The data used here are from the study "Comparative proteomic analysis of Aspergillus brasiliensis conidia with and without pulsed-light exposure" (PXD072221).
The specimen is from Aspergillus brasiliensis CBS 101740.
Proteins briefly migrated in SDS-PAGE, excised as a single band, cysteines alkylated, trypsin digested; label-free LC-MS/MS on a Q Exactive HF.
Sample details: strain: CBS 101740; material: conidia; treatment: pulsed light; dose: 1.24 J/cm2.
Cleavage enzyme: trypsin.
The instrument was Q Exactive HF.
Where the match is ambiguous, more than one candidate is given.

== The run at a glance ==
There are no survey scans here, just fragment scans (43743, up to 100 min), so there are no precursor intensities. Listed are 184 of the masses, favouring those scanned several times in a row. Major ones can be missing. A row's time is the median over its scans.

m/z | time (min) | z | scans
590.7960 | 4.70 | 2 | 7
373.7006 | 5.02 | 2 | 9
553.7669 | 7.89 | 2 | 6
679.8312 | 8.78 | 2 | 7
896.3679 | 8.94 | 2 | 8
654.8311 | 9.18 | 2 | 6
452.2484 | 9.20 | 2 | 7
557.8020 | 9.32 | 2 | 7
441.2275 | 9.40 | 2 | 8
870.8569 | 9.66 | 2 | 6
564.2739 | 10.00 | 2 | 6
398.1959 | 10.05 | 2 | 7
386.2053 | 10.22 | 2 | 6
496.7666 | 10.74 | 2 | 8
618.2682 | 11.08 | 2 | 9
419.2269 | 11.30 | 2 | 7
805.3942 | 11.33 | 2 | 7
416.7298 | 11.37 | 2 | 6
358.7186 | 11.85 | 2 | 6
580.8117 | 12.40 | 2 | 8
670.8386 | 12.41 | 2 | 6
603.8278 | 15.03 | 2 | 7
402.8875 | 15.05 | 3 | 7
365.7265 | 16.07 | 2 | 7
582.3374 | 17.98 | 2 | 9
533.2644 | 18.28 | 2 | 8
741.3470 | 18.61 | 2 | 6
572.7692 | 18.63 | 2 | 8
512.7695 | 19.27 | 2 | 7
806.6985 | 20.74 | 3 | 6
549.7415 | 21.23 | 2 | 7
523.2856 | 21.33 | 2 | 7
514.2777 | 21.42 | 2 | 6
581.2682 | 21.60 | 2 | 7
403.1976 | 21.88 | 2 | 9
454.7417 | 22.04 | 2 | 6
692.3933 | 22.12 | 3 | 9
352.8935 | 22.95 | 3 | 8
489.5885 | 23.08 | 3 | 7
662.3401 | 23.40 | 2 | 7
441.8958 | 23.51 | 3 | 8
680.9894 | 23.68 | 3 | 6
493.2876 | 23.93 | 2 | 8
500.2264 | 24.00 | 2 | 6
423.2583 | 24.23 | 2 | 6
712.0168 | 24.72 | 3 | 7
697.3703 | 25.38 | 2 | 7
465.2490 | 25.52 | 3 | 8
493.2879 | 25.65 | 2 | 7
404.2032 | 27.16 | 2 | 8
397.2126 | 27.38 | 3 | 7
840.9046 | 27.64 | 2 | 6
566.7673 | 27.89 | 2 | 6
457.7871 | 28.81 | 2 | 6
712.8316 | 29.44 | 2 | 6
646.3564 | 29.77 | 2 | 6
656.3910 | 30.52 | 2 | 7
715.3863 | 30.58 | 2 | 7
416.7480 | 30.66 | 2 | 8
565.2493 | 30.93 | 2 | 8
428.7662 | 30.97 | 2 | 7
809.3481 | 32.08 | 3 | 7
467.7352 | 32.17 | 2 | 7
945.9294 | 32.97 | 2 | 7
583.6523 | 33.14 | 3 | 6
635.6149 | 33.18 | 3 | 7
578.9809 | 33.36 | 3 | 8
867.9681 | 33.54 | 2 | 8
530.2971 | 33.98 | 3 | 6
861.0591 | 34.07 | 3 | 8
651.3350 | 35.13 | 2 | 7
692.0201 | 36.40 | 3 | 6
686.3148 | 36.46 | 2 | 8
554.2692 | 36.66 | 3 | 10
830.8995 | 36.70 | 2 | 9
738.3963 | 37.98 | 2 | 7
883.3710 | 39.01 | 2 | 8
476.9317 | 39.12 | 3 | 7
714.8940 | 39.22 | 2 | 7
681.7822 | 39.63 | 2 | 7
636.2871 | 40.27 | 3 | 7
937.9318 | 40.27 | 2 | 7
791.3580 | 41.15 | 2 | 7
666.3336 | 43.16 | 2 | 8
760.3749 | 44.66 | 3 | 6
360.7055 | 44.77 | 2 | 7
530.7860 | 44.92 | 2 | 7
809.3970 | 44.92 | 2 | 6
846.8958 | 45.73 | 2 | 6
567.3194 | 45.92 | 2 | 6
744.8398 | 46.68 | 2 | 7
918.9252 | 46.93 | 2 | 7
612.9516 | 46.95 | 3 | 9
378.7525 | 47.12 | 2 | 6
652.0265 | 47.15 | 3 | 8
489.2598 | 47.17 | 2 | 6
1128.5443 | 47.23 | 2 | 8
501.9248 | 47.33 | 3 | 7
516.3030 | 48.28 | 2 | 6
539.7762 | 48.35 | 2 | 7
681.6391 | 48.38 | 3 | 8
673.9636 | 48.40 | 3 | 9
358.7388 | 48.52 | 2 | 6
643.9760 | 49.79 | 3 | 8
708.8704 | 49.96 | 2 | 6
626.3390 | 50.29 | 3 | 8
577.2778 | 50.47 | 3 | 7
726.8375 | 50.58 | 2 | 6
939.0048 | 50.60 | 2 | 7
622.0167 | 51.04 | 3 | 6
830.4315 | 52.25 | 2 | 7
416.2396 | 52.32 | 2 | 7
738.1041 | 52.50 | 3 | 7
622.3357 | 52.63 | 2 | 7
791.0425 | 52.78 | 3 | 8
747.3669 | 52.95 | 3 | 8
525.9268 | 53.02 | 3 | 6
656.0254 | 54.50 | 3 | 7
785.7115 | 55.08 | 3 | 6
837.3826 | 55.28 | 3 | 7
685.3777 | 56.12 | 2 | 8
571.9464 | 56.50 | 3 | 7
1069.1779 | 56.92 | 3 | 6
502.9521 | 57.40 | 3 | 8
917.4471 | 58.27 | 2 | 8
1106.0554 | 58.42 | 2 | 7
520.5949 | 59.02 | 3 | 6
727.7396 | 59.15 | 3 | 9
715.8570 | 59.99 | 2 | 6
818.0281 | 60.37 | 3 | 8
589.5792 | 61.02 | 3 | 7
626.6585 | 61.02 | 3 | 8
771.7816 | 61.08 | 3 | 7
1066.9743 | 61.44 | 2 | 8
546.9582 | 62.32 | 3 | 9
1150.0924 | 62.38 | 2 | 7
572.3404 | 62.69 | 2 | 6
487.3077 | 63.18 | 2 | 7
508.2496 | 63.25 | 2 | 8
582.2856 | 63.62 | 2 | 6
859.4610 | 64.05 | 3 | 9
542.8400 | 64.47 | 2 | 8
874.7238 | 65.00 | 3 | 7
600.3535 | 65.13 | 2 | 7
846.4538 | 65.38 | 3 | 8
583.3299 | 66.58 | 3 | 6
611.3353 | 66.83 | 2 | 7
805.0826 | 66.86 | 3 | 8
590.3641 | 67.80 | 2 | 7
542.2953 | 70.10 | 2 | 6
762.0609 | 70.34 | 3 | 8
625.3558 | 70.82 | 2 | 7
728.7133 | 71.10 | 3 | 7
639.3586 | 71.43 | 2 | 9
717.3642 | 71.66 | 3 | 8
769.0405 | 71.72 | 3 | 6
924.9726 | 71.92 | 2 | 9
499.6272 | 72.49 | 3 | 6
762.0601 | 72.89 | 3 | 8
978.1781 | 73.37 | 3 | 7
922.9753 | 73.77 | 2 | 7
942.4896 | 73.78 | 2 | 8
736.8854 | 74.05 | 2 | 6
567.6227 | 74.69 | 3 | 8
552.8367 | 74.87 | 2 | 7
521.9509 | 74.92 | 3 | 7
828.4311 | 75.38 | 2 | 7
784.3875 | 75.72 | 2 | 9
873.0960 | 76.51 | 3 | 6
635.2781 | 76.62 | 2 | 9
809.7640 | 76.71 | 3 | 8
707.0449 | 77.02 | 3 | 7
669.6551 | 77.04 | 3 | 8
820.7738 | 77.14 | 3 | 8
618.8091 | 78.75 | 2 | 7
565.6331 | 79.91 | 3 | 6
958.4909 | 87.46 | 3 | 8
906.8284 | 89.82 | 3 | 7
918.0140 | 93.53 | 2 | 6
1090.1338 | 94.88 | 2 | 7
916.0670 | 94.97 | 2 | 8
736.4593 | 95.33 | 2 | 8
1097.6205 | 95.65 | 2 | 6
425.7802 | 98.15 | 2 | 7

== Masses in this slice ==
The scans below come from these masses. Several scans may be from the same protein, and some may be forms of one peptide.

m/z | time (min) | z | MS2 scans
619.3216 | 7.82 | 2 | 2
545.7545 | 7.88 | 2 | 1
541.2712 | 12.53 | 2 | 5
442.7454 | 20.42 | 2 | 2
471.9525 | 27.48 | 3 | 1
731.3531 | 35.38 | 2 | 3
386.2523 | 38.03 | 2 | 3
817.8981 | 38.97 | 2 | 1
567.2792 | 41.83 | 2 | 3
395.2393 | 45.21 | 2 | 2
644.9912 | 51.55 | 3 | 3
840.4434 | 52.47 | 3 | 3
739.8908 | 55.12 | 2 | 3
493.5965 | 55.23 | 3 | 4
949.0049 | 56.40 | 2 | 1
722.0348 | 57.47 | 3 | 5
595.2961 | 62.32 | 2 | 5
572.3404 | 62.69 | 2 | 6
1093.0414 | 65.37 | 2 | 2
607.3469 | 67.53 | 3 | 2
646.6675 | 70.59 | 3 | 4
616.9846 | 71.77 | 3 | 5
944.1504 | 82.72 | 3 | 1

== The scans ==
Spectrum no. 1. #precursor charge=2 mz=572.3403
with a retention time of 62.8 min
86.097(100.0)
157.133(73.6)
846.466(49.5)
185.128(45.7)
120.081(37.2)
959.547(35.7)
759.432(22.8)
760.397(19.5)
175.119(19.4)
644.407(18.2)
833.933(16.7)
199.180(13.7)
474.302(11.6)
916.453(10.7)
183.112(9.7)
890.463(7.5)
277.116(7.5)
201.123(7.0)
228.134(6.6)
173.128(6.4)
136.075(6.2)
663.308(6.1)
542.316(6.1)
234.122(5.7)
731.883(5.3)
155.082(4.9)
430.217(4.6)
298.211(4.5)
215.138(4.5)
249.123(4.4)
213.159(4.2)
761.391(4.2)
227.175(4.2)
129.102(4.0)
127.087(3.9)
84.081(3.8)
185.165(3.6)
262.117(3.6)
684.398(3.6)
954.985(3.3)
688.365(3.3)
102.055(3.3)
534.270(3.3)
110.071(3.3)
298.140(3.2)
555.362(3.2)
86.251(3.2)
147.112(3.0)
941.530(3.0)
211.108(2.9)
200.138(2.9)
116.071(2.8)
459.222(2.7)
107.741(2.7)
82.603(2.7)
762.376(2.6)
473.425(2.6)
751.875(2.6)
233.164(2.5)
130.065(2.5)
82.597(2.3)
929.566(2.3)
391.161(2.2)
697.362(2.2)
Proposed peptides:
1) AILSDAVSLVR [0.99]
From: linoleate 8R-lipoxygenase (ASPBRDRAFT_127895, A0A1L9UH05)
Peak annotations:
86.097(100.0) Imm-L/I
157.133(73.6) a2
846.466(49.5) y8
185.128(45.7) b2
120.081(37.2) none
959.547(35.7) y9
759.432(22.8) y7
760.397(19.5) none
175.119(19.4) y1
644.407(18.2) y6
833.933(16.7) none
199.180(13.7) internal-IL-CO
474.302(11.6) y4
916.453(10.7) none
183.112(9.7) internal-LS-H2O
890.463(7.5) none
277.116(7.5) none
201.123(7.0) internal-LS
228.134(6.6) none
173.128(6.4) internal-LS-CO
136.075(6.2) none
663.308(6.1) none
542.316(6.1) none
234.122(5.7) none
731.883(5.3) none
155.082(4.9) none
430.217(4.6) none
298.211(4.5) b3
215.138(4.5) none
249.123(4.4) none
213.159(4.2) internal-LV
761.391(4.2) none
227.175(4.2) internal-IL
129.102(4.0) none
127.087(3.9) none
84.081(3.8) none
185.165(3.6) internal-LV-CO
262.117(3.6) none
684.398(3.6) none
954.985(3.3) none
688.365(3.3) none
102.055(3.3) none
534.270(3.3) none
110.071(3.3) none
298.140(3.2) none
555.362(3.2) y5-H2O
86.251(3.2) none
147.112(3.0) none
941.530(3.0) y9-H2O
211.108(2.9) none
200.138(2.9) none
116.071(2.8) none
459.222(2.7) none
107.741(2.7) none
82.603(2.7) none
762.376(2.6) none
473.425(2.6) none
751.875(2.6) none
233.164(2.5) none
130.065(2.5) none
82.597(2.3) none
929.566(2.3) none
391.161(2.2) none
697.362(2.2) none

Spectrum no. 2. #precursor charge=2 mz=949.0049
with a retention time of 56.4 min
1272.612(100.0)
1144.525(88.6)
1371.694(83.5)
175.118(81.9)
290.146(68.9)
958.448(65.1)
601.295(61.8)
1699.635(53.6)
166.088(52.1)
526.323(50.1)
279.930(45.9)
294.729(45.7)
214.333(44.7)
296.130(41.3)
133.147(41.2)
Proposed peptides:
1) ALLEVVKDAATGQPVDDR [0.90]
From: linoleate 8R-lipoxygenase (ASPBRDRAFT_127895, A0A1L9UH05)
Peak annotations:
1272.612(100.0) y12
1144.525(88.6) y11
1371.694(83.5) y13
175.118(81.9) y1
290.146(68.9) y2
958.448(65.1) y9
601.295(61.8) y5
1699.635(53.6) none
166.088(52.1) none
526.323(50.1) b5
279.930(45.9) none
294.729(45.7) none
214.333(44.7) none
296.130(41.3) none
133.147(41.2) none

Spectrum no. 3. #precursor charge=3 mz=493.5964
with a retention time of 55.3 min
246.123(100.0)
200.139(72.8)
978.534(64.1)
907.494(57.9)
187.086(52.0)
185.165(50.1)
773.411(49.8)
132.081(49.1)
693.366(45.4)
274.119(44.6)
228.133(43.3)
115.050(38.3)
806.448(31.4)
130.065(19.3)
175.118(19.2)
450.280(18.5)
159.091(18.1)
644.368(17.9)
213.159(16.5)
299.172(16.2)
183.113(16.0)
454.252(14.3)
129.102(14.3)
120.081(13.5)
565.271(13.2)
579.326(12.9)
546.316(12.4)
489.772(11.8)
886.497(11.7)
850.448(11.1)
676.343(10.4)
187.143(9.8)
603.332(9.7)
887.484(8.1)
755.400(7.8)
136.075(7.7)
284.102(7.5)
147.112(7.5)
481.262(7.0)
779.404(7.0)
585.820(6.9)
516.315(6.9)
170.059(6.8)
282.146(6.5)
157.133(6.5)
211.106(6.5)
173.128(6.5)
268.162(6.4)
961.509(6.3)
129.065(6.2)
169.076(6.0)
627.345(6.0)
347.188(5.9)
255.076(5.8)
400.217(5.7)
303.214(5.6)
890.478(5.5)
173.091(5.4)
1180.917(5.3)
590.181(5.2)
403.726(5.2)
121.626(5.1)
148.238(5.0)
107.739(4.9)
Proposed peptides:
1) SWNLATLNEFRK [0.99]
From: linoleate 8R-lipoxygenase (ASPBRDRAFT_127895, A0A1L9UH05)
Peak annotations:
246.123(100.0) a2
200.139(72.8) internal-NL-CO
978.534(64.1) y8
907.494(57.9) y7
187.086(52.0) none
185.165(50.1) none
773.411(49.8) none
132.081(49.1) none
693.366(45.4) y5
274.119(44.6) b2
228.133(43.3) internal-NL
115.050(38.3) none
806.448(31.4) y6
130.065(19.3) none
175.118(19.2) none
450.280(18.5) y3
159.091(18.1) Imm-W
644.368(17.9) none
213.159(16.5) none
299.172(16.2) internal-NLA
183.113(16.0) none
454.252(14.3) y7 2+
129.102(14.3) y1-H2O
120.081(13.5) Imm-F
565.271(13.2) none
579.326(12.9) y4
546.316(12.4) y9 2+
489.772(11.8) y8 2+
886.497(11.7) none
850.448(11.1) none
676.343(10.4) y5-NH3
187.143(9.8) none
603.332(9.7) y10 2+
887.484(8.1) none
755.400(7.8) none
136.075(7.7) none
284.102(7.5) none
147.112(7.5) y1
481.262(7.0) y8-NH3 2+
779.404(7.0) none
585.820(6.9) none
516.315(6.9) none
170.059(6.8) none
282.146(6.5) none
157.133(6.5) none
211.106(6.5) none
173.128(6.5) none
268.162(6.4) none
961.509(6.3) y8-NH3
129.065(6.2) none
169.076(6.0) none
627.345(6.0) none
347.188(5.9) y5 2+
255.076(5.8) none
400.217(5.7) internal-NLAT
303.214(5.6) y2
890.478(5.5) y7-NH3
173.091(5.4) internal-AT
1180.917(5.3) none
590.181(5.2) none
403.726(5.2) y6 2+
121.626(5.1) none
148.238(5.0) none
107.739(4.9) none

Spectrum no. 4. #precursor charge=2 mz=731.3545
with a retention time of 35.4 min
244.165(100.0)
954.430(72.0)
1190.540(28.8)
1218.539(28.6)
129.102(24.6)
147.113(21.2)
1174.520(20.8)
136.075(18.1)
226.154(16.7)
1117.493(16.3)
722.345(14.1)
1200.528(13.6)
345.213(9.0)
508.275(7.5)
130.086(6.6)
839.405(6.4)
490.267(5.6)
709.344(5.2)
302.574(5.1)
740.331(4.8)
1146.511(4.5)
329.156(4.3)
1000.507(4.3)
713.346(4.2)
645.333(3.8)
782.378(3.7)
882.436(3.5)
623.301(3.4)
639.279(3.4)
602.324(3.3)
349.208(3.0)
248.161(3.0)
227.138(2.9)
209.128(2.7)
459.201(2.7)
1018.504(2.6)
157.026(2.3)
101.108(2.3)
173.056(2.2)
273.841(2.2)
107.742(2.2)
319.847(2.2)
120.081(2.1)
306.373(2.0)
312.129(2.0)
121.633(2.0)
Proposed peptides:
1) GDRFYTVDYTPK [0.99]
From: linoleate 8R-lipoxygenase (ASPBRDRAFT_127895, A0A1L9UH05)
Peak annotations:
244.165(100.0) y2
954.430(72.0) b8
1190.540(28.8) a10
1218.539(28.6) b10
129.102(24.6) y1-H2O
147.113(21.2) y1
1174.520(20.8) none
136.075(18.1) Imm-Y
226.154(16.7) y2-H2O
1117.493(16.3) b9
722.345(14.1) prec-H2O 2+
1200.528(13.6) b10-H2O
345.213(9.0) y3
508.275(7.5) y4
130.086(6.6) y1-NH3
839.405(6.4) b7
490.267(5.6) y4-H2O
709.344(5.2) none
302.574(5.1) none
740.331(4.8) b6
1146.511(4.5) none
329.156(4.3) b3
1000.507(4.3) none
713.346(4.2) none
645.333(3.8) y10 2+
782.378(3.7) none
882.436(3.5) none
623.301(3.4) y5
639.279(3.4) none
602.324(3.3) none
349.208(3.0) none
248.161(3.0) none
227.138(2.9) y2-NH3
209.128(2.7) none
459.201(2.7) b4-NH3
1018.504(2.6) none
157.026(2.3) none
101.108(2.3) Imm-K
173.056(2.2) b2
273.841(2.2) none
107.742(2.2) none
319.847(2.2) none
120.081(2.1) Imm-F
306.373(2.0) none
312.129(2.0) b3-NH3
121.633(2.0) none

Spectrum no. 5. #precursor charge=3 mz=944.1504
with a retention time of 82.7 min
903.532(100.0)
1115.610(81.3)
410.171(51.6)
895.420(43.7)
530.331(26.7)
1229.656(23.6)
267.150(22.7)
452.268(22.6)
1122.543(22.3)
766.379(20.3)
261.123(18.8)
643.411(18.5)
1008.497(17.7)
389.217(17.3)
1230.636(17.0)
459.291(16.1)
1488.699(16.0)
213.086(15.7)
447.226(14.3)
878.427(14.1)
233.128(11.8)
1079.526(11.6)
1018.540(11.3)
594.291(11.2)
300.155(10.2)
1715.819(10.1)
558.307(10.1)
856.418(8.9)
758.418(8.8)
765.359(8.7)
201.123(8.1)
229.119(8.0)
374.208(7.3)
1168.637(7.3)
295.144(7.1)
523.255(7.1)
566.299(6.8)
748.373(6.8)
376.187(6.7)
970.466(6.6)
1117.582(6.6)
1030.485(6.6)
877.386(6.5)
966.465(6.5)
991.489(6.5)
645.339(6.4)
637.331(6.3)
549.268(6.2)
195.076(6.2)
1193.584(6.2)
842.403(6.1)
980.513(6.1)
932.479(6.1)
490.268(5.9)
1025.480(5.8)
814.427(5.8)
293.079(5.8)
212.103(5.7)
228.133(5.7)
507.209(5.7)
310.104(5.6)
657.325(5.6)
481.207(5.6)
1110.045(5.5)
Proposed peptides:
1) FFDLAPYKTFEEINPDPYIAAQLK [0.99]
From: linoleate 8R-lipoxygenase (ASPBRDRAFT_127895, A0A1L9UH05)
Peak annotations:
903.532(100.0) y8
1115.610(81.3) y10
410.171(51.6) b3
895.420(43.7) none
530.331(26.7) y5
1229.656(23.6) y11
267.150(22.7) a2
452.268(22.6) y8 2+
1122.543(22.3) none
766.379(20.3) internal-PYKTFE
261.123(18.8) internal-PY
643.411(18.5) y6
1008.497(17.7) none
389.217(17.3) internal-PYK
1230.636(17.0) none
459.291(16.1) y4
1488.699(16.0) b12
213.086(15.7) internal-PD
447.226(14.3) internal-FDLA
878.427(14.1) none
233.128(11.8) internal-PY-CO
1079.526(11.6) none
1018.540(11.3) none
594.291(11.2) b5
300.155(10.2) internal-DLA
1715.819(10.1) b14
558.307(10.1) y10 2+
856.418(8.9) none
758.418(8.8) none
765.359(8.7) none
201.123(8.1) internal-DL-CO
229.119(8.0) internal-DL
374.208(7.3) internal-PYI
1168.637(7.3) none
295.144(7.1) b2
523.255(7.1) b4
566.299(6.8) a5
748.373(6.8) none
376.187(6.7) internal-FDL
970.466(6.6) none
1117.582(6.6) none
1030.485(6.6) none
877.386(6.5) none
966.465(6.5) none
991.489(6.5) none
645.339(6.4) none
637.331(6.3) internal-PYKTF
549.268(6.2) none
195.076(6.2) none
1193.584(6.2) none
842.403(6.1) none
980.513(6.1) y17-NH3 2+
932.479(6.1) none
490.268(5.9) internal-PYKT
1025.480(5.8) none
814.427(5.8) none
293.079(5.8) none
212.103(5.7) internal-NP
228.133(5.7) internal-IN
507.209(5.7) internal-TFEE
310.104(5.6) none
657.325(5.6) internal-PDPYIA
481.207(5.6) none
1110.045(5.5) none

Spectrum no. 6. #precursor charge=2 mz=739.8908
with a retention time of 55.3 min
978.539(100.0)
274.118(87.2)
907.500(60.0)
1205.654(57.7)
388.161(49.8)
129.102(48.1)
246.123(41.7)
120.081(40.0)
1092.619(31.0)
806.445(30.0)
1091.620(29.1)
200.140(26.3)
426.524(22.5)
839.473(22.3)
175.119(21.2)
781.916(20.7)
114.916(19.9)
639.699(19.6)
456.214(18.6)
Same neutral mass as scan 3, at another charge and at about the same time. The peaks in common include that scan's b2, y6, y7 and y8.
Proposed peptides:
1) SWNLATLNEFRK [0.90]
From: linoleate 8R-lipoxygenase (ASPBRDRAFT_127895, A0A1L9UH05)
Peak annotations:
978.539(100.0) y8
274.118(87.2) b2
907.500(60.0) y7
1205.654(57.7) y10
388.161(49.8) b3
129.102(48.1) y1-H2O
246.123(41.7) a2
120.081(40.0) Imm-F
1092.619(31.0) y9 13C
806.445(30.0) y6
1091.620(29.1) y9
200.140(26.3) none
426.524(22.5) none
839.473(22.3) none
175.119(21.2) none
781.916(20.7) none
114.916(19.9) none
639.699(19.6) none
456.214(18.6) none

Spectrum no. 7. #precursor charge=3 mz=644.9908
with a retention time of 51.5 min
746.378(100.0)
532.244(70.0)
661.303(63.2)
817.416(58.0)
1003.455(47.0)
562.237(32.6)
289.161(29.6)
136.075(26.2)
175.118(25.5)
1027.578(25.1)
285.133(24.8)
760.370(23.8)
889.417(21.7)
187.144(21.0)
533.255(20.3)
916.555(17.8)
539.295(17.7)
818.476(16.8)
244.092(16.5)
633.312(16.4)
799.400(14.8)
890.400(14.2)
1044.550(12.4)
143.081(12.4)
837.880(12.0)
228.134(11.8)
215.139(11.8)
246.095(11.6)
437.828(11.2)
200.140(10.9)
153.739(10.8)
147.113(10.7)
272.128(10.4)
Proposed peptides:
1) FHNYVVENLATINEGGR [0.99]
From: linoleate 8R-lipoxygenase (ASPBRDRAFT_127895, A0A1L9UH05)
Peak annotations:
746.378(100.0) y7
532.244(70.0) y5
661.303(63.2) b5
817.416(58.0) y8
1003.455(47.0) b8
562.237(32.6) b4
289.161(29.6) y3
136.075(26.2) Imm-Y
175.118(25.5) y1
1027.578(25.1) none
285.133(24.8) b2
760.370(23.8) b6
889.417(21.7) b7
187.144(21.0) internal-TI-CO
533.255(20.3) none
916.555(17.8) none
539.295(17.7) none
818.476(16.8) none
244.092(16.5) internal-EN
633.312(16.4) a5
799.400(14.8) y8-H2O
890.400(14.2) none
1044.550(12.4) y10
143.081(12.4) none
837.880(12.0) none
228.134(11.8) internal-NL
215.139(11.8) internal-TI
246.095(11.6) none
437.828(11.2) none
200.140(10.9) internal-NL-CO
153.739(10.8) none
147.113(10.7) none
272.128(10.4) none

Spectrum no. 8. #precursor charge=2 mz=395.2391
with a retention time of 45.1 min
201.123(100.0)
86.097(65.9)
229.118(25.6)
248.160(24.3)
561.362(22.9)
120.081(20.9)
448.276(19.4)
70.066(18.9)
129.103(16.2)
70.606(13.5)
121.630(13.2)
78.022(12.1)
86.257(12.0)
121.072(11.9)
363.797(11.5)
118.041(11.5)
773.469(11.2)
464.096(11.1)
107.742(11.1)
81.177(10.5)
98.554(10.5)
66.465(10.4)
Proposed peptides:
1) DLISITK [0.65]
2) something else [0.35]
From: Uncharacterized protein (ASPBRDRAFT_180929, A0A1L9UGB3), if the peptide is right
Peak annotations:
201.123(100.0) a2
86.097(65.9) Imm-L/I
229.118(25.6) b2
248.160(24.3) y2
561.362(22.9) y5
120.081(20.9) none
448.276(19.4) y4
70.066(18.9) none
129.103(16.2) y1-H2O
70.606(13.5) none
121.630(13.2) none
78.022(12.1) none
86.257(12.0) none
121.072(11.9) none
363.797(11.5) none
118.041(11.5) none
773.469(11.2) none
464.096(11.1) none
107.742(11.1) none
81.177(10.5) none
98.554(10.5) none
66.465(10.4) none

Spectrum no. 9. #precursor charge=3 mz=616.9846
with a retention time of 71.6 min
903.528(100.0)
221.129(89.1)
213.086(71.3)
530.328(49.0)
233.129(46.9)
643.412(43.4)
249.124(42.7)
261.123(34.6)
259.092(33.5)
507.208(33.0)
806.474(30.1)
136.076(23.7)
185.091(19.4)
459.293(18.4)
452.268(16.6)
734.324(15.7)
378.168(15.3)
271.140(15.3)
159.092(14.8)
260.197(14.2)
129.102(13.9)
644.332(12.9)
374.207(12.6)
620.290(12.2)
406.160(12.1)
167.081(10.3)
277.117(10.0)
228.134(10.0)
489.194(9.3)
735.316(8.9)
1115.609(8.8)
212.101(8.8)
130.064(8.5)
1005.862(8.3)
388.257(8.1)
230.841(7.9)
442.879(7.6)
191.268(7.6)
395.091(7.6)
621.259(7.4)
Compared with scan 5, this peptide measures about 981.50 Da lighter. Recurring here: scan 5's y4, y5, y6, y8, y8 2+ and y10. Shifted by that mass: that scan's b12 to 507.208 (b4 here).
Proposed peptides:
1) TFEEINPDPYIAAQLK [0.99]
From: linoleate 8R-lipoxygenase (ASPBRDRAFT_127895, A0A1L9UH05)
Peak annotations:
903.528(100.0) y8
221.129(89.1) a2
213.086(71.3) internal-PD
530.328(49.0) y5
233.129(46.9) internal-PY-CO
643.412(43.4) y6
249.124(42.7) b2
261.123(34.6) internal-PY
259.092(33.5) internal-EE
507.208(33.0) b4
806.474(30.1) y7
136.076(23.7) Imm-Y
185.091(19.4) internal-PD-CO
459.293(18.4) y4
452.268(16.6) y8 2+
734.324(15.7) none
378.168(15.3) b3
271.140(15.3) internal-AAQ
159.092(14.8) none
260.197(14.2) y2
129.102(13.9) y1-H2O
644.332(12.9) none
374.207(12.6) internal-PYI
620.290(12.2) b5
406.160(12.1) internal-FEE
167.081(10.3) none
277.117(10.0) internal-FE
228.134(10.0) internal-IN
489.194(9.3) b4-H2O
735.316(8.9) none
1115.609(8.8) y10
212.101(8.8) internal-NP
130.064(8.5) none
1005.862(8.3) none
388.257(8.1) y3
230.841(7.9) none
442.879(7.6) none
191.268(7.6) none
395.091(7.6) none
621.259(7.4) none

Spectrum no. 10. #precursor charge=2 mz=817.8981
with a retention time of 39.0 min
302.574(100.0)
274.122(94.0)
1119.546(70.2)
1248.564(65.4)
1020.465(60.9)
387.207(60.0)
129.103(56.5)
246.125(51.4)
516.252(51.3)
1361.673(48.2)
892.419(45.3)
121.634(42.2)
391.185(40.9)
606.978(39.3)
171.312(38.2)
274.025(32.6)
Proposed peptides:
1) C[Carbamidomethyl]LLEVQESGGVSNSR [0.90]
From: Uncharacterized protein (ASPBRDRAFT_180929, A0A1L9UGB3)
Peak annotations:
302.574(100.0) none
274.122(94.0) b2
1119.546(70.2) y11
1248.564(65.4) y12
1020.465(60.9) y10
387.207(60.0) b3
129.103(56.5) none
246.125(51.4) a2
516.252(51.3) b4
1361.673(48.2) y13
892.419(45.3) y9
121.634(42.2) none
391.185(40.9) none
606.978(39.3) none
171.312(38.2) none
274.025(32.6) none

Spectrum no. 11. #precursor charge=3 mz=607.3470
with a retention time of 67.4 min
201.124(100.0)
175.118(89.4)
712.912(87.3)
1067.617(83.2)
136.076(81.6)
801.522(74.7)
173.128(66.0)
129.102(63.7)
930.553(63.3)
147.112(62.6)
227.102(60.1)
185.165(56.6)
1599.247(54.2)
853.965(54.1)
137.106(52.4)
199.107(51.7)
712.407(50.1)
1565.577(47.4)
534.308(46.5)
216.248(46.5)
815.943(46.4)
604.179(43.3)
Proposed peptides:
1) LGPELAATHETLVSILR [0.90]
From: Uncharacterized protein (ASPBRDRAFT_180929, A0A1L9UGB3)
Peak annotations:
201.124(100.0) none
175.118(89.4) y1
712.912(87.3) none
1067.617(83.2) y9
136.076(81.6) none
801.522(74.7) y7
173.128(66.0) none
129.102(63.7) none
930.553(63.3) y8
147.112(62.6) none
227.102(60.1) none
185.165(56.6) none
1599.247(54.2) none
853.965(54.1) y16 2+
137.106(52.4) none
199.107(51.7) none
712.407(50.1) y13 2+
1565.577(47.4) none
534.308(46.5) y9 2+
216.248(46.5) none
815.943(46.4) none
604.179(43.3) none

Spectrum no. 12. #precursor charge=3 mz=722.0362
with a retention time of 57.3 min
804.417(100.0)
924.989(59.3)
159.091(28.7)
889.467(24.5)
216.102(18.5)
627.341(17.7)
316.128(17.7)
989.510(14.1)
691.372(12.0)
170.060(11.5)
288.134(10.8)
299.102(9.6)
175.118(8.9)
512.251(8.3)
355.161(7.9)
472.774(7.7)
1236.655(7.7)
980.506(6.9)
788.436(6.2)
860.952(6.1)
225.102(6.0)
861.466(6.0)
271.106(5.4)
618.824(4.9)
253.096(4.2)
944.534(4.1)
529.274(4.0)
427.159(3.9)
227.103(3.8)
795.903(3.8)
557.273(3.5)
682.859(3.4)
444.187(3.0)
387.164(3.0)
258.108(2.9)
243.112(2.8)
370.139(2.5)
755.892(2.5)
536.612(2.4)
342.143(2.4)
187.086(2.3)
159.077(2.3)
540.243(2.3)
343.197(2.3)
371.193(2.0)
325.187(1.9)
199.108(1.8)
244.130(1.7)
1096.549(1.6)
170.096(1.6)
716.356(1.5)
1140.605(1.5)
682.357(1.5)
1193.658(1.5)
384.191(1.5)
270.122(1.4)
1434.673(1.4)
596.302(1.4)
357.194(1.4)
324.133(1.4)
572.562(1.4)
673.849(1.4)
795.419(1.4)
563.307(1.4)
Proposed peptides:
1) WEAGLPEQPPDRPFAGLQR [0.99]
From: linoleate 8R-lipoxygenase (ASPBRDRAFT_127895, A0A1L9UH05)
Peak annotations:
804.417(100.0) y14 2+
924.989(59.3) y17 2+
159.091(28.7) Imm-W
889.467(24.5) y16 2+
216.102(18.5) none
627.341(17.7) y11 2+
316.128(17.7) b2
989.510(14.1) y18 2+
691.372(12.0) y12 2+
170.060(11.5) none
288.134(10.8) a2
299.102(9.6) none
175.118(8.9) y1
512.251(8.3) none
355.161(7.9) internal-PEQ
472.774(7.7) y8 2+
1236.655(7.7) y11-NH3
980.506(6.9) y18-H2O 2+
788.436(6.2) y7
860.952(6.1) y15 2+
225.102(6.0) none
861.466(6.0) none
271.106(5.4) none
618.824(4.9) y11-NH3 2+
253.096(4.2) none
944.534(4.1) y8
529.274(4.0) a5
427.159(3.9) none
227.103(3.8) internal-PE
795.903(3.8) y14-NH3 2+
557.273(3.5) b5
682.859(3.4) y12-NH3 2+
444.187(3.0) b4
387.164(3.0) b3
258.108(2.9) internal-EQ
243.112(2.8) none
370.139(2.5) none
755.892(2.5) y13 2+
536.612(2.4) none
342.143(2.4) none
187.086(2.3) none
159.077(2.3) none
540.243(2.3) none
343.197(2.3) none
371.193(2.0) internal-EAGL
325.187(1.9) none
199.108(1.8) internal-PE-CO
244.130(1.7) none
1096.549(1.6) none
170.096(1.6) none
716.356(1.5) prec-NH3 3+
1140.605(1.5) none
682.357(1.5) y12-H2O 2+
1193.658(1.5) none
384.191(1.5) none
270.122(1.4) none
1434.673(1.4) none
596.302(1.4) none
357.194(1.4) none
324.133(1.4) none
572.562(1.4) none
673.849(1.4) none
795.419(1.4) y14-H2O 2+
563.307(1.4) none

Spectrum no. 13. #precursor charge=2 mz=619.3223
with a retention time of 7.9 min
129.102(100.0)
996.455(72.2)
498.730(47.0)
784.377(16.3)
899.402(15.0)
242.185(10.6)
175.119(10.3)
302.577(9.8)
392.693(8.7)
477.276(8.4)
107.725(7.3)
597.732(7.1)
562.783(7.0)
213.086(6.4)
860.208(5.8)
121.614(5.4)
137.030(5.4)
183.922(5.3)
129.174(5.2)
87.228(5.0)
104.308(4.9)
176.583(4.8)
Proposed peptides:
1) LKPDC[Carbamidomethyl]FSSKR [0.99]
From: linoleate 8R-lipoxygenase (ASPBRDRAFT_127895, A0A1L9UH05)
Peak annotations:
129.102(100.0) none
996.455(72.2) y8
498.730(47.0) y8 2+
784.377(16.3) y6
899.402(15.0) y7
242.185(10.6) b2
175.119(10.3) y1
302.577(9.8) none
392.693(8.7) y6 2+
477.276(8.4) y4
107.725(7.3) none
597.732(7.1) none
562.783(7.0) y9 2+
213.086(6.4) internal-PD
860.208(5.8) none
121.614(5.4) none
137.030(5.4) none
183.922(5.3) none
129.174(5.2) none
87.228(5.0) none
104.308(4.9) none
176.583(4.8) none

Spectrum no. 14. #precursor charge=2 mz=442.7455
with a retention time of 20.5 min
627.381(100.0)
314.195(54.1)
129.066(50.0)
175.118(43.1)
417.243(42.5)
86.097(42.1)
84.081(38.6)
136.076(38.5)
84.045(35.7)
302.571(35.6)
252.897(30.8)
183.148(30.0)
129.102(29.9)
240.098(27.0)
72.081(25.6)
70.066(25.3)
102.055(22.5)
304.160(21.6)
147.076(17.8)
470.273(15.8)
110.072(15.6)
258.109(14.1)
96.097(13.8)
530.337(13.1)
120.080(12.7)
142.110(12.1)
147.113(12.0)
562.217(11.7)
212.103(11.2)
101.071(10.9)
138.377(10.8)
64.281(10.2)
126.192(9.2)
Proposed peptides:
1) EQPILER [0.99]
From: Uncharacterized protein (ASPBRDRAFT_180929, A0A1L9UGB3)
Peak annotations:
627.381(100.0) y5
314.195(54.1) y5 2+
129.066(50.0) none
175.118(43.1) y1
417.243(42.5) y3
86.097(42.1) Imm-L/I
84.081(38.6) none
136.076(38.5) none
84.045(35.7) Imm-E-H2O
302.571(35.6) none
252.897(30.8) none
183.148(30.0) none
129.102(29.9) none
240.098(27.0) b2-H2O
72.081(25.6) none
70.066(25.3) Imm-P
102.055(22.5) a1
304.160(21.6) y2
147.076(17.8) none
470.273(15.8) none
110.072(15.6) none
258.109(14.1) b2
96.097(13.8) none
530.337(13.1) y4
120.080(12.7) none
142.110(12.1) none
147.113(12.0) none
562.217(11.7) none
212.103(11.2) none
101.071(10.9) Imm-Q
138.377(10.8) none
64.281(10.2) none
126.192(9.2) none

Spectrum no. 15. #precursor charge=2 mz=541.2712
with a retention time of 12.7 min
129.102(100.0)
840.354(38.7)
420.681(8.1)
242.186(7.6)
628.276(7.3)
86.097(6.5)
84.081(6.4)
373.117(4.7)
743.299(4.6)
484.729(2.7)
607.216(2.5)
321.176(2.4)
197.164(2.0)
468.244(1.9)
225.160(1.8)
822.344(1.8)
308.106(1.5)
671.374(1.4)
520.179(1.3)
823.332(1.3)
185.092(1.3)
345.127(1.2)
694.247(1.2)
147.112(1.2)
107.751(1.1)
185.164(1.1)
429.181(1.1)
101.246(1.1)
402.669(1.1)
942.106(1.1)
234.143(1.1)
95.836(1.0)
Compared with scan 13, the neutral mass is about 156.10 Da lighter. The peaks in common include that scan's b2. Moved by the same mass, divided by the ion's charge: that scan's y4 to 321.176 (y3 here), y6 to 628.276 (y5 here), y7 to 743.299 (y6 here), y8 to 840.354 (y7 here), y8 2+ to 420.681 (y7 2+ here).
Proposed peptides:
1) LKPDC[Carbamidomethyl]FSSK [0.99]
From: linoleate 8R-lipoxygenase (ASPBRDRAFT_127895, A0A1L9UH05)
Peak annotations:
129.102(100.0) y1-H2O
840.354(38.7) y7
420.681(8.1) y7 2+
242.186(7.6) b2
628.276(7.3) y5
86.097(6.5) Imm-L/I
84.081(6.4) Imm-K-NH3
373.117(4.7) internal-PDC[Carbamidomethyl]
743.299(4.6) y6
484.729(2.7) y8 2+
607.216(2.5) internal-PDC[Carbamidomethyl]FS
321.176(2.4) y3
197.164(2.0) none
468.244(1.9) y4
225.160(1.8) b2-NH3
822.344(1.8) y7-H2O
308.106(1.5) none
671.374(1.4) none
520.179(1.3) none
823.332(1.3) y7-NH3
185.092(1.3) none
345.127(1.2) none
694.247(1.2) internal-PDC[Carbamidomethyl]FSS
147.112(1.2) y1
107.751(1.1) none
185.164(1.1) none
429.181(1.1) none
101.246(1.1) none
402.669(1.1) none
942.106(1.1) none
234.143(1.1) y2
95.836(1.0) none

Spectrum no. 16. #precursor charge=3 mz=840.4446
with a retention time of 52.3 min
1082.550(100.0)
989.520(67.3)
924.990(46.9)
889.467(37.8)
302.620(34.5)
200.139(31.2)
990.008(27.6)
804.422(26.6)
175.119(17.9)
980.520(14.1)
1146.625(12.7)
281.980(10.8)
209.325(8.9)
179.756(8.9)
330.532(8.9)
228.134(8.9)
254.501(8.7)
Relative to scan 12, this peptide measures about 355.23 Da heavier. Recurring here: that scan's y1, y14 2+, y16 2+, y17 2+ and y18 2+.
Proposed peptides:
1) GVAKWEAGLPEQPPDRPFAGLQR [0.90]
From: linoleate 8R-lipoxygenase (ASPBRDRAFT_127895, A0A1L9UH05)
Peak annotations:
1082.550(100.0) y19 2+
989.520(67.3) y18 2+
924.990(46.9) y17 2+
889.467(37.8) y16 2+
302.620(34.5) none
200.139(31.2) a3
990.008(27.6) none
804.422(26.6) y14 2+
175.119(17.9) y1
980.520(14.1) none
1146.625(12.7) none
281.980(10.8) none
209.325(8.9) none
179.756(8.9) none
330.532(8.9) none
228.134(8.9) b3
254.501(8.7) none

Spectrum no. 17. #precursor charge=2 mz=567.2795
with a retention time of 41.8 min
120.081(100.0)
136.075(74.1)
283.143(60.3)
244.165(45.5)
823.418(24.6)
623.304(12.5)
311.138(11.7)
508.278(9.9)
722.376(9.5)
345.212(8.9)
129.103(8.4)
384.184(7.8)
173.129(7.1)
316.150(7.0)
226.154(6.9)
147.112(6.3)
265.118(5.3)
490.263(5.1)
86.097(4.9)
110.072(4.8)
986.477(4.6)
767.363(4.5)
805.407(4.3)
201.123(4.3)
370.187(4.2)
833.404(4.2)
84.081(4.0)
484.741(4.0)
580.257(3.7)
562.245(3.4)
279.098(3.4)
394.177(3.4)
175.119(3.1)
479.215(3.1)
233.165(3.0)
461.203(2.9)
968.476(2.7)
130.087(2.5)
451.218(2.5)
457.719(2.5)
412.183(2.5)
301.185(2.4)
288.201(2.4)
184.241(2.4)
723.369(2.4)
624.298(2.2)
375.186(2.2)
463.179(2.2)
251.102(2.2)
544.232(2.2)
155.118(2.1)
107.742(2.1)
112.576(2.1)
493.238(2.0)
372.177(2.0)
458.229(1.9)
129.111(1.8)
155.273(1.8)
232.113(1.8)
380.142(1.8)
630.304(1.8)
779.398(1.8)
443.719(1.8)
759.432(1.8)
Relative to scan 4, this peptide measures about 328.15 Da lighter. Shared peaks include scan 4's y1, y2, y3, y4 and y5. Shifted by that mass: scan 4's b6 to 412.183 (b3 here).
Proposed peptides:
1) FYTVDYTPK [0.99]
From: linoleate 8R-lipoxygenase (ASPBRDRAFT_127895, A0A1L9UH05)
Peak annotations:
120.081(100.0) Imm-F
136.075(74.1) Imm-Y
283.143(60.3) a2
244.165(45.5) y2
823.418(24.6) y7
623.304(12.5) y5
311.138(11.7) b2
508.278(9.9) y4
722.376(9.5) y6
345.212(8.9) y3
129.103(8.4) y1-H2O
384.184(7.8) none
173.129(7.1) internal-TV-CO
316.150(7.0) internal-TVD
226.154(6.9) y2-H2O
147.112(6.3) y1
265.118(5.3) internal-YT
490.263(5.1) y4-H2O
86.097(4.9) none
110.072(4.8) none
986.477(4.6) y8
767.363(4.5) none
805.407(4.3) y7-H2O
201.123(4.3) internal-TV
370.187(4.2) none
833.404(4.2) none
84.081(4.0) Imm-K-NH3
484.741(4.0) y8-H2O 2+
580.257(3.7) none
562.245(3.4) none
279.098(3.4) internal-DY
394.177(3.4) b3-H2O
175.119(3.1) none
479.215(3.1) internal-YTVD
233.165(3.0) none
461.203(2.9) none
968.476(2.7) y8-H2O
130.087(2.5) y1-NH3
451.218(2.5) none
457.719(2.5) none
412.183(2.5) b3
301.185(2.4) none
288.201(2.4) none
184.241(2.4) none
723.369(2.4) none
624.298(2.2) none
375.186(2.2) none
463.179(2.2) none
251.102(2.2) internal-DY-CO
544.232(2.2) none
155.118(2.1) none
107.742(2.1) none
112.576(2.1) none
493.238(2.0) b4-H2O
372.177(2.0) none
458.229(1.9) none
129.111(1.8) none
155.273(1.8) none
232.113(1.8) none
380.142(1.8) internal-DYT
630.304(1.8) none
779.398(1.8) none
443.719(1.8) none
759.432(1.8) none

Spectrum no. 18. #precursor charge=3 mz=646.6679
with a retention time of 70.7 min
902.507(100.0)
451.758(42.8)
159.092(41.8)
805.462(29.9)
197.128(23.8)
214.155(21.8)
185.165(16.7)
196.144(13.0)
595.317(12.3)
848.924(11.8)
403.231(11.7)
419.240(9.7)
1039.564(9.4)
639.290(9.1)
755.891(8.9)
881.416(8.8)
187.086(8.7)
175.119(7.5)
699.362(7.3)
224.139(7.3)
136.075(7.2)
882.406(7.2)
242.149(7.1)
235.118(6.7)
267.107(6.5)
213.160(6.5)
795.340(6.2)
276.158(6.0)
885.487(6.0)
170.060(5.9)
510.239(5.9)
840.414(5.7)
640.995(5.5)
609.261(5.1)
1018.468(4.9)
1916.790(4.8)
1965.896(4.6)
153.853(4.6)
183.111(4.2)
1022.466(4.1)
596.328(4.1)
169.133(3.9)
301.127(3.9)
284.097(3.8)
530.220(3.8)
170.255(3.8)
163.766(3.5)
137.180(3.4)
Proposed peptides:
1) QLWNDLEHPPISYLGR [0.90]
From: linoleate 8R-lipoxygenase (ASPBRDRAFT_127895, A0A1L9UH05)
Peak annotations:
902.507(100.0) y8
451.758(42.8) y8 2+
159.092(41.8) Imm-W
805.462(29.9) y7
197.128(23.8) none
214.155(21.8) a2
185.165(16.7) none
196.144(13.0) none
595.317(12.3) y5
848.924(11.8) y14 2+
403.231(11.7) y7 2+
419.240(9.7) none
1039.564(9.4) y9
639.290(9.1) b5-H2O
755.891(8.9) y13 2+
881.416(8.8) b7-H2O
187.086(8.7) none
175.119(7.5) y1
699.362(7.3) none
224.139(7.3) b2-H2O
136.075(7.2) Imm-Y
882.406(7.2) b7-NH3
242.149(7.1) b2
235.118(6.7) internal-HP
267.107(6.5) internal-EH
213.160(6.5) none
795.340(6.2) none
276.158(6.0) none
885.487(6.0) y8-NH3
170.060(5.9) none
510.239(5.9) b8-NH3 2+
840.414(5.7) y14-NH3 2+
640.995(5.5) prec-NH3 3+
609.261(5.1) none
1018.468(4.9) b8-H2O
1916.790(4.8) none
1965.896(4.6) none
153.853(4.6) none
183.111(4.2) none
1022.466(4.1) none
596.328(4.1) none
169.133(3.9) none
301.127(3.9) internal-WN
284.097(3.8) none
530.220(3.8) none
170.255(3.8) none
163.766(3.5) none
137.180(3.4) none

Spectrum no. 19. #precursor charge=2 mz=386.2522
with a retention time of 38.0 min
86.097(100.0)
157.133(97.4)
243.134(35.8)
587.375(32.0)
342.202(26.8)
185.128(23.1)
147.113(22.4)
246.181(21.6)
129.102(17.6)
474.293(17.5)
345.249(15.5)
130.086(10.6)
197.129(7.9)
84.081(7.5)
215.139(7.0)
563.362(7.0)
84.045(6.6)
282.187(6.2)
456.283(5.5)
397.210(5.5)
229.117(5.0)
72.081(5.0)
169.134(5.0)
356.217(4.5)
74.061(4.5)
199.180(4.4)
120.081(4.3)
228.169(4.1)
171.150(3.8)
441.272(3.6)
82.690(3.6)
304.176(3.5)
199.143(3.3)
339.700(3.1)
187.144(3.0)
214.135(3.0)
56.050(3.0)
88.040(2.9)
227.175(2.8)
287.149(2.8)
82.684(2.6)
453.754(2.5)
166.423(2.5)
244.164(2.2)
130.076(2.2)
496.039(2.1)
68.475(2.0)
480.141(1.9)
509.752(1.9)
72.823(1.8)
Proposed peptides:
1) ALLEVVK [0.98]
From: linoleate 8R-lipoxygenase (ASPBRDRAFT_127895, A0A1L9UH05)
Peak annotations:
86.097(100.0) Imm-L/I
157.133(97.4) a2
243.134(35.8) internal-LE
587.375(32.0) y5
342.202(26.8) internal-LEV
185.128(23.1) b2
147.113(22.4) y1
246.181(21.6) y2
129.102(17.6) y1-H2O
474.293(17.5) y4
345.249(15.5) y3
130.086(10.6) y1-NH3
197.129(7.9) none
84.081(7.5) Imm-K-NH3
215.139(7.0) internal-LE-CO
563.362(7.0) none
84.045(6.6) Imm-E-H2O
282.187(6.2) none
456.283(5.5) y4-H2O
397.210(5.5) none
229.117(5.0) internal-EV
72.081(5.0) Imm-V
169.134(5.0) none
356.217(4.5) internal-LLE
74.061(4.5) none
199.180(4.4) internal-LL-CO
120.081(4.3) none
228.169(4.1) y2-H2O
171.150(3.8) internal-VV-CO
441.272(3.6) internal-LEVV
82.690(3.6) none
304.176(3.5) none
199.143(3.3) internal-VV
339.700(3.1) none
187.144(3.0) none
214.135(3.0) none
56.050(3.0) none
88.040(2.9) none
227.175(2.8) internal-LL
287.149(2.8) none
82.684(2.6) none
453.754(2.5) none
166.423(2.5) none
244.164(2.2) none
130.076(2.2) none
496.039(2.1) none
68.475(2.0) none
480.141(1.9) none
509.752(1.9) none
72.823(1.8) none

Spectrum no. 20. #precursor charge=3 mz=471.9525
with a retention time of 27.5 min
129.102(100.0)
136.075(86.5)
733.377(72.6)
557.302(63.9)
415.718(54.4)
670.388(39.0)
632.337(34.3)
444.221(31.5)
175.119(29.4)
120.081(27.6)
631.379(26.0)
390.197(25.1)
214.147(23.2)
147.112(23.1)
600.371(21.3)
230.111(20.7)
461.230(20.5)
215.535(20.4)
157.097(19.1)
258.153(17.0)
Proposed peptides:
1) TRDALILLKQDK [0.99]
From: Uncharacterized protein (ASPBRDRAFT_180929, A0A1L9UGB3)
Peak annotations:
129.102(100.0) y1-H2O
136.075(86.5) none
733.377(72.6) none
557.302(63.9) b5
415.718(54.4) none
670.388(39.0) b6
632.337(34.3) none
444.221(31.5) b4
175.119(29.4) none
120.081(27.6) none
631.379(26.0) y5
390.197(25.1) y3
214.147(23.2) none
147.112(23.1) y1
600.371(21.3) none
230.111(20.7) none
461.230(20.5) none
215.535(20.4) none
157.097(19.1) none
258.153(17.0) b2

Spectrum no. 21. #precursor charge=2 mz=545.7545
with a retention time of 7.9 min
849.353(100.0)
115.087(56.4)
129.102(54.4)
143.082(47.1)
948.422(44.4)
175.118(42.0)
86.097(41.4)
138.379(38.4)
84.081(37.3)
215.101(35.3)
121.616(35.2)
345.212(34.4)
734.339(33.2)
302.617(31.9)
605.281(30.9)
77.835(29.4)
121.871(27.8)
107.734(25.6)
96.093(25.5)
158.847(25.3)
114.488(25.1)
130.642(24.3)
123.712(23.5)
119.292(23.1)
Proposed peptides:
1) AAVDEEERTA [0.90]
From: Uncharacterized protein (ASPBRDRAFT_180929, A0A1L9UGB3)
Peak annotations:
849.353(100.0) y7
115.087(56.4) a2
129.102(54.4) none
143.082(47.1) b2
948.422(44.4) y8
175.118(42.0) none
86.097(41.4) none
138.379(38.4) none
84.081(37.3) none
215.101(35.3) none
121.616(35.2) none
345.212(34.4) none
734.339(33.2) y6
302.617(31.9) none
605.281(30.9) y5
77.835(29.4) none
121.871(27.8) none
107.734(25.6) none
96.093(25.5) none
158.847(25.3) none
114.488(25.1) none
130.642(24.3) none
123.712(23.5) none
119.292(23.1) none

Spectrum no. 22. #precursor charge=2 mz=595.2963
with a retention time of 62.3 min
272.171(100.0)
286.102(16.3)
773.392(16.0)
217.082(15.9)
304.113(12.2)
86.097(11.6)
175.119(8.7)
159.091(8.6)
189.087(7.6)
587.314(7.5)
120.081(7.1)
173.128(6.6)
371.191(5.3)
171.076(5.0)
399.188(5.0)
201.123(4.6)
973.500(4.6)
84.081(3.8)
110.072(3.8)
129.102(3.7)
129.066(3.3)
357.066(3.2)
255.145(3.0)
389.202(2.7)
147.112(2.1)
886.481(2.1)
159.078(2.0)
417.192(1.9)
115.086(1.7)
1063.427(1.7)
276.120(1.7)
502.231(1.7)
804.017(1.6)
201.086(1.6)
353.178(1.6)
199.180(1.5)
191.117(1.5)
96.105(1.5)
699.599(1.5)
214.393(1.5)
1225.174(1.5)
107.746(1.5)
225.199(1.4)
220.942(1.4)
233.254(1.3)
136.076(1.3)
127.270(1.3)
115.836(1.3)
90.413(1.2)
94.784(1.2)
Proposed peptides:
1) TDSLWSLDPR [0.99]
From: linoleate 8R-lipoxygenase (ASPBRDRAFT_127895, A0A1L9UH05)
Peak annotations:
272.171(100.0) y2
286.102(16.3) b3-H2O
773.392(16.0) y6
217.082(15.9) b2
304.113(12.2) b3
86.097(11.6) Imm-L/I
175.119(8.7) y1
159.091(8.6) Imm-W
189.087(7.6) a2
587.314(7.5) y5
120.081(7.1) none
173.128(6.6) internal-SL-CO
371.191(5.3) none
171.076(5.0) none
399.188(5.0) b4-H2O
201.123(4.6) internal-SL
973.500(4.6) y8
84.081(3.8) none
110.072(3.8) none
129.102(3.7) none
129.066(3.3) none
357.066(3.2) none
255.145(3.0) y2-NH3
389.202(2.7) none
147.112(2.1) none
886.481(2.1) y7
159.078(2.0) none
417.192(1.9) none
115.086(1.7) none
1063.427(1.7) none
276.120(1.7) a3
502.231(1.7) internal-DSLW
804.017(1.6) none
201.086(1.6) none
353.178(1.6) none
199.180(1.5) none
191.117(1.5) none
96.105(1.5) none
699.599(1.5) none
214.393(1.5) none
1225.174(1.5) none
107.746(1.5) none
225.199(1.4) none
220.942(1.4) none
233.254(1.3) none
136.076(1.3) none
127.270(1.3) none
115.836(1.3) none
90.413(1.2) none
94.784(1.2) none

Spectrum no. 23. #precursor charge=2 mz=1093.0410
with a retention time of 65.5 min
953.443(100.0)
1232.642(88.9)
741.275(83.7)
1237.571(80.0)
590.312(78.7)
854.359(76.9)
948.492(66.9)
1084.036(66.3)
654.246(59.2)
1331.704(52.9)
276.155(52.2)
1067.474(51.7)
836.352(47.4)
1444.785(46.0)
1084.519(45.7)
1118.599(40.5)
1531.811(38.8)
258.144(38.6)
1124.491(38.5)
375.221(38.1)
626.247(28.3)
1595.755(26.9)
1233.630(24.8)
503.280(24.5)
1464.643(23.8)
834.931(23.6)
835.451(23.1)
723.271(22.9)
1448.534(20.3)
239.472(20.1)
Proposed peptides:
1) [Acetyl]-SGTNDHSLVNGIGSTISQVEK [0.99]
From: linoleate 8R-lipoxygenase (ASPBRDRAFT_127895, A0A1L9UH05)
Peak annotations:
953.443(100.0) none
1232.642(88.9) y12
741.275(83.7) b7
1237.571(80.0) b12
590.312(78.7) y5
854.359(76.9) b8
948.492(66.9) y9
1084.036(66.3) prec-H2O 2+
654.246(59.2) b6
1331.704(52.9) y13
276.155(52.2) y2
1067.474(51.7) b10
836.352(47.4) b8-H2O
1444.785(46.0) y14
1084.519(45.7) prec-NH3 2+
1118.599(40.5) y11
1531.811(38.8) y15
258.144(38.6) y2-H2O
1124.491(38.5) b11
375.221(38.1) y3
626.247(28.3) a6
1595.755(26.9) b16
1233.630(24.8) none
503.280(24.5) y4
1464.643(23.8) none
834.931(23.6) none
835.451(23.1) none
723.271(22.9) b7-H2O
1448.534(20.3) none
239.472(20.1) none

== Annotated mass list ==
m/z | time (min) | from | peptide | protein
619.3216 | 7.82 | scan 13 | LKPDC[Carbamidomethyl]FSSKR | linoleate 8R-lipoxygenase (A0A1L9UH05)
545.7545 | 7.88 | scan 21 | AAVDEEERTA | Uncharacterized protein (A0A1L9UGB3)
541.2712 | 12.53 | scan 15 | LKPDC[Carbamidomethyl]FSSK | linoleate 8R-lipoxygenase (A0A1L9UH05)
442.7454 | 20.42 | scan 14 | EQPILER | Uncharacterized protein (A0A1L9UGB3)
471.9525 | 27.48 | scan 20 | TRDALILLKQDK | Uncharacterized protein (A0A1L9UGB3)
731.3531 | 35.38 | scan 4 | GDRFYTVDYTPK | linoleate 8R-lipoxygenase (A0A1L9UH05)
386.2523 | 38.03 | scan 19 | ALLEVVK | linoleate 8R-lipoxygenase (A0A1L9UH05)
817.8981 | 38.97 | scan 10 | C[Carbamidomethyl]LLEVQESGGVSNSR | Uncharacterized protein (A0A1L9UGB3)
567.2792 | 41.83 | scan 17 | FYTVDYTPK | linoleate 8R-lipoxygenase (A0A1L9UH05)
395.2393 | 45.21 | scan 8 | DLISITK (uncertain) | Uncharacterized protein (A0A1L9UGB3), if the peptide is right
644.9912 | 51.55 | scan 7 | FHNYVVENLATINEGGR | linoleate 8R-lipoxygenase (A0A1L9UH05)
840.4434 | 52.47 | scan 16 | GVAKWEAGLPEQPPDRPFAGLQR | linoleate 8R-lipoxygenase (A0A1L9UH05)
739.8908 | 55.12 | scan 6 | SWNLATLNEFRK | linoleate 8R-lipoxygenase (A0A1L9UH05)
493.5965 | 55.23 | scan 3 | SWNLATLNEFRK | linoleate 8R-lipoxygenase (A0A1L9UH05)
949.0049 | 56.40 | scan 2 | ALLEVVKDAATGQPVDDR | linoleate 8R-lipoxygenase (A0A1L9UH05)
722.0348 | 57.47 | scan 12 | WEAGLPEQPPDRPFAGLQR | linoleate 8R-lipoxygenase (A0A1L9UH05)
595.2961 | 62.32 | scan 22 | TDSLWSLDPR | linoleate 8R-lipoxygenase (A0A1L9UH05)
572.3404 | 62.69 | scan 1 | AILSDAVSLVR | linoleate 8R-lipoxygenase (A0A1L9UH05)
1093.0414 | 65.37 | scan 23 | [Acetyl]-SGTNDHSLVNGIGSTISQVEK | linoleate 8R-lipoxygenase (A0A1L9UH05)
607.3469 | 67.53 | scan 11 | LGPELAATHETLVSILR | Uncharacterized protein (A0A1L9UGB3)
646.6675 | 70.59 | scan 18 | QLWNDLEHPPISYLGR | linoleate 8R-lipoxygenase (A0A1L9UH05)
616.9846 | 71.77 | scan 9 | TFEEINPDPYIAAQLK | linoleate 8R-lipoxygenase (A0A1L9UH05)
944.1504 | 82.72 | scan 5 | FFDLAPYKTFEEINPDPYIAAQLK | linoleate 8R-lipoxygenase (A0A1L9UH05)

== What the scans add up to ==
- Scans 1, 2, 3, 4, 5, 6, 7, 9, 12, 13, 15, 16, 17, 18, 19, 22 and 23: 16 peptides of linoleate 8R-lipoxygenase (ASPBRDRAFT_127895, A0A1L9UH05). These scans cover residues 2-22, 63-80, 111-126, 245-254, 272-288, 337-346, 413-435, 483-518 and 557-579 of its 1081 residues.
- Scans 10, 11, 14, 20 and 21: 5 peptides of Uncharacterized protein (ASPBRDRAFT_180929, A0A1L9UGB3). These scans cover residues 14-20, 24-35, 177-193, 371-385 and 435-444 of its 444 residues. Scan 8 may belong here too.